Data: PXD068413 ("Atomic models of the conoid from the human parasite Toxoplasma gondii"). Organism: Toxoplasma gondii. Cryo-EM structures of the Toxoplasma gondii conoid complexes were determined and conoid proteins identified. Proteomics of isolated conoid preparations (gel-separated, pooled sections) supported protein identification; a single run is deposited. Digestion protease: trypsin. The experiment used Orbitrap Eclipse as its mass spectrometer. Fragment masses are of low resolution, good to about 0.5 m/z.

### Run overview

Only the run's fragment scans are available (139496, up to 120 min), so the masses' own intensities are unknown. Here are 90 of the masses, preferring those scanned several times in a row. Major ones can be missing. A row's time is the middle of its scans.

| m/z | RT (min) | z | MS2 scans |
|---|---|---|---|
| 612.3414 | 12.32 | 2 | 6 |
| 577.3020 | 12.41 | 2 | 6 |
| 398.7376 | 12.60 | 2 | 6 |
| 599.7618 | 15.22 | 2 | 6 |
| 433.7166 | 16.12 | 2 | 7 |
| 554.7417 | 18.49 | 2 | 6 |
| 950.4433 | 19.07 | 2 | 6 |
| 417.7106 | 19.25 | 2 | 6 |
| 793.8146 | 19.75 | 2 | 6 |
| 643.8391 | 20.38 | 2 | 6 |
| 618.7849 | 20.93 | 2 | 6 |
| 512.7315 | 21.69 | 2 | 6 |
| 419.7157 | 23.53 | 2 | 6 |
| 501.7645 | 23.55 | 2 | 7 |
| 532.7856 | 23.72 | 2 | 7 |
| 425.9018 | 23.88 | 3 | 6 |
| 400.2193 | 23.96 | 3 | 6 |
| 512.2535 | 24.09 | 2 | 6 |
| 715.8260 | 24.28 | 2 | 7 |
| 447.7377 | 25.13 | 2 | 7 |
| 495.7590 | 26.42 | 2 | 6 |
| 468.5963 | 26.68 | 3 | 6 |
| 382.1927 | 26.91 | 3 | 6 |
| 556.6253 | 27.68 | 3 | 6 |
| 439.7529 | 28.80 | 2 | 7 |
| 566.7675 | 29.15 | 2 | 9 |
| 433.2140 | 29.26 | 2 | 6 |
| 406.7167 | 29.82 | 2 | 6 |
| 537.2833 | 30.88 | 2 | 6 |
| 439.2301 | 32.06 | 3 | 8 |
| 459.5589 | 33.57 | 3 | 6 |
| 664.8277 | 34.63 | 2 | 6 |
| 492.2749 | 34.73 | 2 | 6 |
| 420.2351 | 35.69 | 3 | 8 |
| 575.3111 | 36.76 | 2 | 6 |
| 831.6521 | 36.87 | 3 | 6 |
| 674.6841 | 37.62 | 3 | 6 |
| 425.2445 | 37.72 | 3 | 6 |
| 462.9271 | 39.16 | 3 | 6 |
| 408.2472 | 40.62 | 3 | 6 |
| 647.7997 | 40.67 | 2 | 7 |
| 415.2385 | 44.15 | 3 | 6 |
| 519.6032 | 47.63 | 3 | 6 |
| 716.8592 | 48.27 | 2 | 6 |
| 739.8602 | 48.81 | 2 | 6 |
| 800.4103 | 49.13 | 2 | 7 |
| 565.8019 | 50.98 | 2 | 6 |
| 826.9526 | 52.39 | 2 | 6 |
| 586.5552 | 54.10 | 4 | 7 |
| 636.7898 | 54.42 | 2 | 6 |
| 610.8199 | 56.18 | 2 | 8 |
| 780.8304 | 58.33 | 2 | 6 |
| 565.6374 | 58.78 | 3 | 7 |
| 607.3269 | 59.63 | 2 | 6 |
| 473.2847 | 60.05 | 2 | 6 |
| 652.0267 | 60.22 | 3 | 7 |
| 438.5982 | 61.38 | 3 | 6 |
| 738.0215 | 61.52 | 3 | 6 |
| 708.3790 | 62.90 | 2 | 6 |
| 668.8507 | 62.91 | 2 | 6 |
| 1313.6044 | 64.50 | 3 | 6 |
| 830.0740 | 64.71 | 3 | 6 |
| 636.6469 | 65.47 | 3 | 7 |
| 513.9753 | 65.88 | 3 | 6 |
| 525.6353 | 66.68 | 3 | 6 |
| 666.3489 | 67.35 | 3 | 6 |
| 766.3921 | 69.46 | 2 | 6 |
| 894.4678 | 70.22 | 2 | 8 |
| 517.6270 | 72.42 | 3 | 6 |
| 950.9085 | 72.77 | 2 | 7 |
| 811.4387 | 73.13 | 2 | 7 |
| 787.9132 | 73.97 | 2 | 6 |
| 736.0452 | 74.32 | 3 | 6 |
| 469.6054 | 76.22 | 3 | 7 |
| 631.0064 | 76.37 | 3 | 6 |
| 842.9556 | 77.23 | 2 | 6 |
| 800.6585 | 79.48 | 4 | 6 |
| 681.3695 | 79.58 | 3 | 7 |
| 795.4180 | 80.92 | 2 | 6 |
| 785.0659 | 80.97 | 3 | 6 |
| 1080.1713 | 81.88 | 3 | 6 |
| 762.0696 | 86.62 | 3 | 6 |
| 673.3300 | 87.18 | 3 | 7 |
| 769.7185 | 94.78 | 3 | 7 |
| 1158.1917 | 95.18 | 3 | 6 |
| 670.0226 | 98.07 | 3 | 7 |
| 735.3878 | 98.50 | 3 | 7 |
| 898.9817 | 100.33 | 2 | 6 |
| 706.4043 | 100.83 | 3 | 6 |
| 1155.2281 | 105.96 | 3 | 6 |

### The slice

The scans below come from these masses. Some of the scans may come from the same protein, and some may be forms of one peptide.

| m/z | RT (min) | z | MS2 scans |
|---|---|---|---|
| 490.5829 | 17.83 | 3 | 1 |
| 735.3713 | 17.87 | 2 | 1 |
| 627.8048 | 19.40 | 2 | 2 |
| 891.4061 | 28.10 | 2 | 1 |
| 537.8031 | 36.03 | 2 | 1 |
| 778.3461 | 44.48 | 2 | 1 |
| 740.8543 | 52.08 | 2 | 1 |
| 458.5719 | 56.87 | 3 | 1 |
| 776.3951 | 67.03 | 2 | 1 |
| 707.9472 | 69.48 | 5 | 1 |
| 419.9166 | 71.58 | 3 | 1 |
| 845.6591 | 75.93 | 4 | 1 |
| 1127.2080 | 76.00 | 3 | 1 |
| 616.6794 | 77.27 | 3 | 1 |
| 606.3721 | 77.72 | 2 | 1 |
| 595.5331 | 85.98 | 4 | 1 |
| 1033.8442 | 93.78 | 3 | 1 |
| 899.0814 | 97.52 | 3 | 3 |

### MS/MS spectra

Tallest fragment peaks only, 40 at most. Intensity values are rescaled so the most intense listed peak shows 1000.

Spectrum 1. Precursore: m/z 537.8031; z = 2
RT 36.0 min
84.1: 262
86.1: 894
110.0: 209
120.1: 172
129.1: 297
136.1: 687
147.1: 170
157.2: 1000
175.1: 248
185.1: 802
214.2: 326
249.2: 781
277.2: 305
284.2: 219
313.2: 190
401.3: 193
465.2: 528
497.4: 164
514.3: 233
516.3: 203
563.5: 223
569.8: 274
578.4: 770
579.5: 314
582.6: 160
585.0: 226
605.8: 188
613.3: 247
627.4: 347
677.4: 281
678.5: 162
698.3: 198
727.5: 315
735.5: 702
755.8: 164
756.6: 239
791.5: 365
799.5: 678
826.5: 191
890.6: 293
Annotation: 86.1 [imm L/I] | 129.1 [y1-H2O] | 147.1 [y1] | 157.2 [a2] | 185.1 [b2] | 284.2 [b3] | 465.2 [y4] | 497.4 [b5] | 578.4 [y5] | 579.5 [y5 M+1] | 677.4 [y6] | 678.5 [y6 M+1] | 791.5 [y7] | 890.6 [y8]
Call: AIVNVIGM(ox)NK
Estimated confidence: confident
Other possibilities: nothing close

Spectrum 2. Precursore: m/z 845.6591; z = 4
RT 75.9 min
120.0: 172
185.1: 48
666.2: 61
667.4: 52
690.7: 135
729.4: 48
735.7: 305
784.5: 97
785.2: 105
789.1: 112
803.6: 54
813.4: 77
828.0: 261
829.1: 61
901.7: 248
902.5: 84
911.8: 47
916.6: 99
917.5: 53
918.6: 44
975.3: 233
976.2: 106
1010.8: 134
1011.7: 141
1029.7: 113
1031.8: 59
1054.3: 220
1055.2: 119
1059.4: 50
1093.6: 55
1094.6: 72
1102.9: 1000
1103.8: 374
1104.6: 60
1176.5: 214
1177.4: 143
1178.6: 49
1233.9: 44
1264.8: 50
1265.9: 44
Annotation: 120.0 [imm F] | 735.7 [y20 3+] | 784.5 [y14 2+ or y21 3+] | 785.2 [b7-H2O] | 803.6 [b7] | 828.0 [y15 2+] | 901.7 [y16 2+] | 916.6 [b8] | 917.5 [b8 M+1] | 975.3 [y17 2+] | 1010.8 [y18 2+] | 1011.7 [b9-H2O] | 1029.7 [b9] | 1054.3 [y19 2+] | 1102.9 [y20 2+] | 1176.5 [b10 or y21 2+]
Call: EEKGEETLLFPSAFFSSSSERPLPGHESER
Estimated confidence: probable
Other possibilities: nothing close

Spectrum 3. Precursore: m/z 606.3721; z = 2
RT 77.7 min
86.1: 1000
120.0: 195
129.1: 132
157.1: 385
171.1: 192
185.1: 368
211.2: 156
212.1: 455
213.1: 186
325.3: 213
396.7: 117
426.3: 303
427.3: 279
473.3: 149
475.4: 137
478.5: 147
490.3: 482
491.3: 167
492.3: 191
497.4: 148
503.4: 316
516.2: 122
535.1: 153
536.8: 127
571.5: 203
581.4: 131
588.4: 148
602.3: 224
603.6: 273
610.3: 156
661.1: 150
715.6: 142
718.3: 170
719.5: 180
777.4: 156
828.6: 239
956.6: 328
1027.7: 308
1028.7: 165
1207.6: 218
Annotation: 86.1 [imm L/I] | 129.1 [y1-H2O] | 157.1 [a2] | 185.1 [b2] | 497.4 [b6] | 503.4 [y5] | 602.3 [y6] | 610.3 [b7] | 715.6 [y7] | 828.6 [y8] | 956.6 [y10] | 1027.7 [y11] | 1028.7 [y11 M+1]
Call: ALAGALLVGALDK
Estimated confidence: confident
Other possibilities: nothing close

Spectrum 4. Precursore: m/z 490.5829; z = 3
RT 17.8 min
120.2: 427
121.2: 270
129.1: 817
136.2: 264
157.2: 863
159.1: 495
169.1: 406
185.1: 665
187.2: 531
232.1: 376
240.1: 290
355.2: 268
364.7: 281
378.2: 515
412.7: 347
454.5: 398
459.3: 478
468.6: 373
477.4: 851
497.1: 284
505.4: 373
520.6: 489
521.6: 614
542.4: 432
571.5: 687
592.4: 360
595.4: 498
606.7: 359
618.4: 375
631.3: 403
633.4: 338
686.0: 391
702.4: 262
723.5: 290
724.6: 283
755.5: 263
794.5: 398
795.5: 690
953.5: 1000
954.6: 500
Annotation: 157.2 [y1-H2O] | 159.1 [a2] | 187.2 [b2] | 240.1 [b3-H2O] | 378.2 [y7 2+] | 477.4 [y9 2+] | 505.4 [y5] | 520.6 [y10 2+] | 571.5 [y11 2+] | 606.7 [y12 2+] | 618.4 [y6] | 686.0 [y14 2+] | 755.5 [y7] | 953.5 [y9] | 954.6 [y9 M+1]
Call: VSAATSPTHLASGDR
Estimated confidence: confident
Other possibilities: nothing close

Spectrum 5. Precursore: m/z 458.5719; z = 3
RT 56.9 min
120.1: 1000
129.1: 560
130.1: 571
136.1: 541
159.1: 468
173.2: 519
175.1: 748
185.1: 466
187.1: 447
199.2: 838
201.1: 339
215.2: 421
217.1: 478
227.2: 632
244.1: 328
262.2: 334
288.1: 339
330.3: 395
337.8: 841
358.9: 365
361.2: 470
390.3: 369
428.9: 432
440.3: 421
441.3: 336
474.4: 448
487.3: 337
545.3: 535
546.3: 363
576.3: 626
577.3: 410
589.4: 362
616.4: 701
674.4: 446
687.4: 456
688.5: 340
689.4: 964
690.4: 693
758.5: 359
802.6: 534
Annotation: 175.1 [y1] | 217.1 [b2] | 262.2 [y2] | 361.2 [y3] | 474.4 [y4] | 545.3 [y5 or b6] | 616.4 [y6] | 687.4 [y7] | 758.5 [y8]
Call: SEEGAAAAAAALVSR
Estimated confidence: confident
Other possibilities: nothing close

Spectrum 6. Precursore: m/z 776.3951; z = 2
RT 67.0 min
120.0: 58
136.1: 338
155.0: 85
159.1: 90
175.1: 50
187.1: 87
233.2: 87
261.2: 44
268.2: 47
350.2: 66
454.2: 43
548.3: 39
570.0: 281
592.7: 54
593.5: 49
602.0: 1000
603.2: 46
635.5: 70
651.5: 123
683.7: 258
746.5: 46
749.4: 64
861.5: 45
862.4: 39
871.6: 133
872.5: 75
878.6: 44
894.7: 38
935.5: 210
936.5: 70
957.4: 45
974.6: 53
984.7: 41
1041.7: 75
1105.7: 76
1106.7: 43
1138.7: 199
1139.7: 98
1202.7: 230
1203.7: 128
Annotation: 136.1 [imm Y] | 159.1 [a2] | 175.1 [y1] | 187.1 [b2] | 350.2 [b3] | 548.3 [y4] | 602.0 [y11 2+] | 635.5 [y5] | 683.7 [y12 2+] | 749.4 [y6] | 861.5 [y7-NH3] | 878.6 [y7] | 935.5 [y8] | 936.5 [y8 M+1] | 1105.7 [y10] | 1106.7 [y10 M+1] | 1202.7 [y11] | 1203.7 [y11 M+1]
Call: SVYPGLGENSLLM(ox)R
Estimated confidence: confident
Other possibilities: nothing close

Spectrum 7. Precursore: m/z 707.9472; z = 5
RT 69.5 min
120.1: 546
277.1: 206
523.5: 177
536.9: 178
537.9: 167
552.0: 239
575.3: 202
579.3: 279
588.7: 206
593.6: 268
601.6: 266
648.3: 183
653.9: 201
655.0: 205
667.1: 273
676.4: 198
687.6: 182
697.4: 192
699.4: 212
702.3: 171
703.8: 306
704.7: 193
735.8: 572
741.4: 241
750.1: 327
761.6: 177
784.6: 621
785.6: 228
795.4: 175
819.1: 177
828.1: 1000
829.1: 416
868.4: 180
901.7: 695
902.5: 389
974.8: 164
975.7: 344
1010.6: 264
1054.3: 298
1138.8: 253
Compared with scan 2, the neutral mass is about 156.09 Da heavier. The peaks in common include that scan's y15 2+, y16 2+, y18 2+, y19 2+ and y20 3+.
Annotation: 120.1 [imm F] | 536.9 [b9 2+] | 579.3 [b15 3+] | 593.6 [b10 2+] | 601.6 [y16 3+] | 653.9 [y11 2+] | 667.1 [b11 2+] | 735.8 [y20 3+] | 784.6 [y21 3+ or y14 2+] | 819.1 [y15-H2O 2+] | 828.1 [y15 2+] | 868.4 [b15 2+] | 901.7 [y16 2+] | 974.8 [y17 2+] | 1010.6 [y18 2+] | 1054.3 [y19 2+]
Call: REEKGEETLLFPSAFFSSSSERPLPGHESER
Estimated confidence: probable
Other possibilities: nothing close

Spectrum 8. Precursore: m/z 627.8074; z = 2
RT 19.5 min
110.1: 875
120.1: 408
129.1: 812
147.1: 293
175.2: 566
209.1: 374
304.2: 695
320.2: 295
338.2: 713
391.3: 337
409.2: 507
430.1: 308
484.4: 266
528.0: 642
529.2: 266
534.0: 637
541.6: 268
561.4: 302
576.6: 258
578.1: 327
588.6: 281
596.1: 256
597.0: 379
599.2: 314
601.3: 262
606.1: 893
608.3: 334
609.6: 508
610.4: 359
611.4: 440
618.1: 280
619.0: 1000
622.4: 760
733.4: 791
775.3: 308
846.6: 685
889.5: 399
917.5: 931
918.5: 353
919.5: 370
Annotation: 110.1 [imm H] | 175.2 [y1] | 304.2 [y2] | 320.2 [b3-H2O] | 338.2 [b3] | 391.3 [b4-H2O] | 409.2 [b4] | 528.0 [y10 2+] | 619.0 [parent-H2O 2+] | 733.4 [y7] | 846.6 [y8] | 917.5 [y9] | 918.5 [y9 M+1]
Call: EAHALGSLGDER
Estimated confidence: confident
Other possibilities: nothing close

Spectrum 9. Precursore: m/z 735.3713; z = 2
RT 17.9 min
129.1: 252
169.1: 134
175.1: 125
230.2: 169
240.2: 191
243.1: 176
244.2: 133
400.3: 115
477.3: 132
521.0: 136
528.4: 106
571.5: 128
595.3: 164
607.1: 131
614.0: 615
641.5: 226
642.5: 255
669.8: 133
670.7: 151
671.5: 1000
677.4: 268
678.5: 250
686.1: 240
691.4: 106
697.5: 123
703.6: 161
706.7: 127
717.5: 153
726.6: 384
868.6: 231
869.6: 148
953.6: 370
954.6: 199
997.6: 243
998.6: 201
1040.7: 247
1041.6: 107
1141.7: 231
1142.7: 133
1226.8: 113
Same neutral mass as scan 4, in a different charge state and at about the same time. The peaks in common include scan 4's y9, y9 2+, y10 2+, y11 2+, y12 2+ and y14 2+.
Annotation: 169.1 [b2-H2O] | 175.1 [y1] | 230.2 [a3] | 240.2 [b3-H2O] | 477.3 [y9 2+] | 521.0 [y10 2+] | 571.5 [y11 2+] | 607.1 [y12 2+] | 642.5 [y13 2+] | 686.1 [y14 2+] | 697.5 [b8-H2O] | 726.6 [parent-H2O 2+] | 953.6 [y9] | 954.6 [y9 M+1] | 1040.7 [y10] | 1041.6 [y10 M+1] | 1141.7 [y11] | 1142.7 [y11 M+1]
Call: VSAATSPTHLASGDR
Estimated confidence: confident
Other possibilities: nothing close

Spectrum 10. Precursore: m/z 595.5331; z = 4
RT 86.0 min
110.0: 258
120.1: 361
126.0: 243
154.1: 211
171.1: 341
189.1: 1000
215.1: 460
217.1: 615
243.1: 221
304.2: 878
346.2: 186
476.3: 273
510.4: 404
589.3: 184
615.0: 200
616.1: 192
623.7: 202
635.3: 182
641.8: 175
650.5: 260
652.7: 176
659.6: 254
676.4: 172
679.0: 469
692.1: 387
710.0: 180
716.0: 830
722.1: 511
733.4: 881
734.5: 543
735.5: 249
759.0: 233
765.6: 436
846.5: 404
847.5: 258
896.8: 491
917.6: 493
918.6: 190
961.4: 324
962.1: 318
Against scan 8, this peptide measures about 1124.50 Da heavier. Shared peaks include scan 8's y2, y7, y8 and y9.
Annotation: 110.0 [imm H] | 120.1 [imm F] | 189.1 [a2] | 217.1 [b2] | 304.2 [y2] | 346.2 [b3] | 476.3 [y4] | 589.3 [y5] | 676.4 [y6] | 679.0 [y18 3+] | 692.1 [y13 2+] | 722.1 [y19 3+] | 733.4 [y7] | 734.5 [y7 M+1] | 765.6 [y14 2+] | 846.5 [y8] | 847.5 [y8 M+1] | 896.8 [y16 2+] | 917.6 [y9] | 918.6 [y9 M+1] | 961.4 [y17 2+]
Call: SEELEDFFKEAHALGSLGDER
Estimated confidence: confident
Other possibilities: nothing close

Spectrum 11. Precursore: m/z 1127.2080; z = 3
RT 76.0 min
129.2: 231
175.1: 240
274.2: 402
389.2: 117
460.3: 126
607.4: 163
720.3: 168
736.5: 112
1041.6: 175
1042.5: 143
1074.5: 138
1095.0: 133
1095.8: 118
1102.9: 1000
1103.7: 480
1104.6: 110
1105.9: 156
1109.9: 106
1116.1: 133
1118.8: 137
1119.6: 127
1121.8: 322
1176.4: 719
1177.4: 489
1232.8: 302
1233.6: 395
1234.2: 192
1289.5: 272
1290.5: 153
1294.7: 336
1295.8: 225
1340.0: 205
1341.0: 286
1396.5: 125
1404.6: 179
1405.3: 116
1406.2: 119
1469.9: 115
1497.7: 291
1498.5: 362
Annotation: 175.1 [y1] | 1102.9 [y20 2+] | 1176.4 [b10 or y21 2+] | 1232.8 [y22 2+] | 1289.5 [y11-NH3 or y23 2+] | 1340.0 [y24 2+] | 1404.6 [y25 2+] | 1497.7 [y27 2+]
Call: EEKGEETLLFPSAFFSSSSERPLPGHESER
Estimated confidence: probable
Other possibilities: nothing close

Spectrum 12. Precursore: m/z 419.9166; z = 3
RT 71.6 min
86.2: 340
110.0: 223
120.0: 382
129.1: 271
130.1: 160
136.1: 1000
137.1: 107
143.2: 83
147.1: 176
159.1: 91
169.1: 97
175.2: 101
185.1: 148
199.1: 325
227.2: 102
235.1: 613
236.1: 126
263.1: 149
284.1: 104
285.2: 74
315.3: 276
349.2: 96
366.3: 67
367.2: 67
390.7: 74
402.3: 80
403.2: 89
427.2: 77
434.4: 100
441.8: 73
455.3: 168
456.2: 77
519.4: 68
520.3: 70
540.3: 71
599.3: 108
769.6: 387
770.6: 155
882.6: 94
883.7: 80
Annotation: 86.2 [imm L/I] | 110.0 [imm H] | 120.0 [imm F] | 129.1 [y1-H2O] | 136.1 [imm Y] | 147.1 [y1] | 235.1 [a2] | 263.1 [b2] | 315.3 [y3] | 441.8 [y8 2+] | 599.3 [y5] | 769.6 [y7] | 770.6 [y7 M+1] | 882.6 [y8]
Call: YVLLGLFHPAK
Estimated confidence: confident
Other possibilities: nothing close

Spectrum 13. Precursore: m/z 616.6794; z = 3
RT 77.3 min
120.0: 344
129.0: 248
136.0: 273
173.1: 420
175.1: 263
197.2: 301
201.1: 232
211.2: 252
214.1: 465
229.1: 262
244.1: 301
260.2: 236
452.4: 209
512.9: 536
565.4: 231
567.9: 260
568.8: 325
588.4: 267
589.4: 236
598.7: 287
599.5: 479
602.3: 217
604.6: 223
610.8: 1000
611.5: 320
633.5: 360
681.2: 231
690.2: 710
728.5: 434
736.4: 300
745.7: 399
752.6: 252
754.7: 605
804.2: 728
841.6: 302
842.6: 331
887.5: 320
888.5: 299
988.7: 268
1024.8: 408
Annotation: 129.0 [y1-H2O] | 214.1 [a2] | 260.2 [y2] | 452.4 [b4-H2O] | 512.9 [y9 2+] | 565.4 [b5-H2O] | 567.9 [y10-H2O 2+] | 602.3 [y5] | 610.8 [parent-H2O 3+] | 633.5 [y11 2+] | 681.2 [b12 2+ or y12-H2O 2+] | 690.2 [y12 2+] | 745.7 [b13 2+] | 754.7 [y13 2+] | 804.2 [y14 2+] | 842.6 [b15-H2O 2+] | 887.5 [y8]
Call: QLVEIIQHGLDDQVLK
Estimated confidence: confident
Other possibilities: nothing close

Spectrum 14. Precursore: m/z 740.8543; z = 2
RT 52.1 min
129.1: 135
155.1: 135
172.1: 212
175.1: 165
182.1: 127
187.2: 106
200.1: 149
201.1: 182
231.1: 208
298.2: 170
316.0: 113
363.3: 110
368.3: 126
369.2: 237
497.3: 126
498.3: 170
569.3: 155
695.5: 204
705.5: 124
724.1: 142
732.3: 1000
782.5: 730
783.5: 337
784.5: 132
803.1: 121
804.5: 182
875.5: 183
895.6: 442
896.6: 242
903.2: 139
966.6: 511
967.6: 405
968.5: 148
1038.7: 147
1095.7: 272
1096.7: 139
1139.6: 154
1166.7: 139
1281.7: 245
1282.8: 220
Annotation: 172.1 [a2] | 175.1 [y1] | 182.1 [b2-H2O] | 200.1 [b2] | 298.2 [b3-NH3] | 363.3 [y3] | 368.3 [b4-H2O] | 369.2 [b4-NH3] | 497.3 [b5-H2O] | 498.3 [b5-NH3] | 569.3 [b6-NH3] | 695.5 [y6] | 732.3 [parent-H2O 2+] | 782.5 [y7] | 783.5 [y7 M+1] | 895.6 [y8] | 896.6 [y8 M+1] | 966.6 [y9] | 1095.7 [y10] | 1096.7 [y10 M+1] | 1166.7 [y11] | 1281.7 [y12] | 1282.8 [y12 M+1]
Call: QADAEALSNAFSTR
Estimated confidence: confident
Other possibilities: nothing close

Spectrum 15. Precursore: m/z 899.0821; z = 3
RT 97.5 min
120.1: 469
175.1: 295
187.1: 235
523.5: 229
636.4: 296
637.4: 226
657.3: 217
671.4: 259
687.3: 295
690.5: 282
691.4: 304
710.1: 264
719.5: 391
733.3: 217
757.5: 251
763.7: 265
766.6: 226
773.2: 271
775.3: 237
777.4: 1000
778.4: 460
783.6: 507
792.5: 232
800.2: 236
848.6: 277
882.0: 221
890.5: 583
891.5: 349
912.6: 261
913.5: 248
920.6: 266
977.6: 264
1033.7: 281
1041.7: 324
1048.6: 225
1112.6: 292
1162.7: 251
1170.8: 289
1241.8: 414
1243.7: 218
Annotation: no ion series assigned
Call: no peptide assigned

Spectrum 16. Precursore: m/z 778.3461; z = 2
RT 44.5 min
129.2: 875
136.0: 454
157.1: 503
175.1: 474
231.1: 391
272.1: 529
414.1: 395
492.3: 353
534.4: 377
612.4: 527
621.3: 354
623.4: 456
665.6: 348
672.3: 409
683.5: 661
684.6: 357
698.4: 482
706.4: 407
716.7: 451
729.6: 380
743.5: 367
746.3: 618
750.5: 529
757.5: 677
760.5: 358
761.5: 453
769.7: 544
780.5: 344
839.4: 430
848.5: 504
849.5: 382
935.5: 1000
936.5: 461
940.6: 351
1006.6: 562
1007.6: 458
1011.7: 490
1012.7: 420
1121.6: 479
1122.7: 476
Annotation: 129.2 [a2] | 136.0 [imm Y] | 157.1 [b2] | 175.1 [y1] | 272.1 [b3] | 621.3 [b6] | 706.4 [y6] | 769.7 [parent-H2O 2+] | 848.5 [y8] | 935.5 [y9] | 936.5 [y9 M+1] | 1006.6 [y10] | 1007.6 [y10 M+1] | 1121.6 [y11]
Call: GVDYDASAASDELSR
Estimated confidence: probable
Other possibilities: nothing close

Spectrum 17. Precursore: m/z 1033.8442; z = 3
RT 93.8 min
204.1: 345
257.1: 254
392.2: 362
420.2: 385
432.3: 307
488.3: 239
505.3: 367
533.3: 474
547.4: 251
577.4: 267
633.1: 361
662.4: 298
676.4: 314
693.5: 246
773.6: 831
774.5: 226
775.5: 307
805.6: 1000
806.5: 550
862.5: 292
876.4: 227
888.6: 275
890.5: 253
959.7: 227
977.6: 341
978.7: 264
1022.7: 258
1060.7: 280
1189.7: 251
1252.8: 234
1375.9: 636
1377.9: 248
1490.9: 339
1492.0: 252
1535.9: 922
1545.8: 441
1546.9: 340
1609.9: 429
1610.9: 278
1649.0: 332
Annotation: 432.3 [y3] | 547.4 [y4] | 633.1 [b12 2+] | 676.4 [y5] | 805.6 [y13 2+] | 890.5 [y7] | 959.7 [y8-H2O] | 977.6 [y8] | 978.7 [y8 M+1] | 1022.7 [b10] | 1252.8 [y10] | 1377.9 [b13] | 1490.9 [b14] | 1492.0 [b14 M+1] | 1609.9 [y13] | 1610.9 [y13 M+1]
Call: SKEFGAAALFNQILPLM(ox)M(ox)QSTLEDQER
Estimated confidence: probable
Other possibilities: nothing close

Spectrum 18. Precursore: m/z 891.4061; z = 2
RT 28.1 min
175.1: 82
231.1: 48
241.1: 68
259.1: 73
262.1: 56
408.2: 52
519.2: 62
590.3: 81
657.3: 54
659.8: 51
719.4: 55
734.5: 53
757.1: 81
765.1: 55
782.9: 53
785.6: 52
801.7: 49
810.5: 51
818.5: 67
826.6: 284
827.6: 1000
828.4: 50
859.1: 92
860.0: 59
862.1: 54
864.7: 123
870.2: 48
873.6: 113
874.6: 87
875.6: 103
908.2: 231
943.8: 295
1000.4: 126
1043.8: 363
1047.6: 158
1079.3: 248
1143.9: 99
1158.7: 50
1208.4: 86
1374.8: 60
Annotation: 262.1 [y2] | 408.2 [b3] | 519.2 [y5] | 590.3 [y6 or b5-NH3] | 719.4 [y7] | 818.5 [y8] | 875.6 [y9] | 1047.6 [y11] | 1158.7 [y12-NH3] | 1374.8 [y14]
Call: M(ox)LM(ox)AQQGDGVEATGVDK
Estimated confidence: probable
Other possibilities: nothing close

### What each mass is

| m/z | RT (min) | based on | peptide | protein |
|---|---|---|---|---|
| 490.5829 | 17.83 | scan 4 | VSAATSPTHLASGDR | NUP210 Ig-like domain-containing protein (A0A7J6KH57) |
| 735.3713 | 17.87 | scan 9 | VSAATSPTHLASGDR | NUP210 Ig-like domain-containing protein (A0A7J6KH57) |
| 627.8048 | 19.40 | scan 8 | EAHALGSLGDER | NUP210 Ig-like domain-containing protein (A0A7J6KH57) |
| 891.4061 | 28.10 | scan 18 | M(ox)LM(ox)AQQGDGVEATGVDK | U2 small nuclear ribonucleoprotein family protein, putative (S8F8W2) |
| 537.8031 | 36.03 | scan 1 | AIVNVIGM(ox)NK | U2 small nuclear ribonucleoprotein family protein, putative (S8F8W2) |
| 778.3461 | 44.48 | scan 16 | GVDYDASAASDELSR | Uncharacterized protein (S8EYL3) |
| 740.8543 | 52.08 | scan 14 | QADAEALSNAFSTR | NUP210 Ig-like domain-containing protein (A0A7J6KH57) |
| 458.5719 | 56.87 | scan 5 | SEEGAAAAAAALVSR | U2 small nuclear ribonucleoprotein family protein, putative (S8F8W2) |
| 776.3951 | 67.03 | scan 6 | SVYPGLGENSLLM(ox)R | NUP210 Ig-like domain-containing protein (A0A7J6KH57) |
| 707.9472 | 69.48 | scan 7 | REEKGEETLLFPSAFFSSSSERPLPGHESER | NUP210 Ig-like domain-containing protein (A0A7J6KH57) |
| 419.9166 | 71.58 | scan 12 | YVLLGLFHPAK | U2 small nuclear ribonucleoprotein family protein, putative (S8F8W2) |
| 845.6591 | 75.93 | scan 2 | EEKGEETLLFPSAFFSSSSERPLPGHESER | NUP210 Ig-like domain-containing protein (A0A7J6KH57) |
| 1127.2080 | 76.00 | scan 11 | EEKGEETLLFPSAFFSSSSERPLPGHESER | NUP210 Ig-like domain-containing protein (A0A7J6KH57) |
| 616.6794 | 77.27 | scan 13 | QLVEIIQHGLDDQVLK | U2 small nuclear ribonucleoprotein family protein, putative (S8F8W2) |
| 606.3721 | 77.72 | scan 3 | ALAGALLVGALDK | Uncharacterized protein (S8EYL3) |
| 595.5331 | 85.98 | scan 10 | SEELEDFFKEAHALGSLGDER | NUP210 Ig-like domain-containing protein (A0A7J6KH57) |
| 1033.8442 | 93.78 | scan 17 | SKEFGAAALFNQILPLM(ox)M(ox)QSTLEDQER | U2 small nuclear ribonucleoprotein family protein, putative (S8F8W2) |
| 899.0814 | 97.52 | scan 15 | unassigned | - |

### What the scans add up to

- Scans 1, 5, 12, 13, 17 and 18: 6 peptides of U2 small nuclear ribonucleoprotein family protein, putative (TGME49_205010, S8F8W2). These scans cover residues 83-99, 225-239, 604-630, 766-781, 1081-1090 and 1331-1341 of its 1386 residues.
- Scans 2, 4, 6, 7, 8, 9, 10, 11 and 14: 7 peptides of NUP210 Ig-like domain-containing protein (TGRH88_002520, A0A7J6KH57). These scans cover residues 3523-3543, 3626-3640, 3690-3720, 3804-3817 and 3827-3840 of its 3869 residues.
- Scans 3 and 16: 2 peptides of Uncharacterized protein (TGME49_271470, S8EYL3). These scans cover residues 1008-1020 and 1658-1672 of its 2399 residues.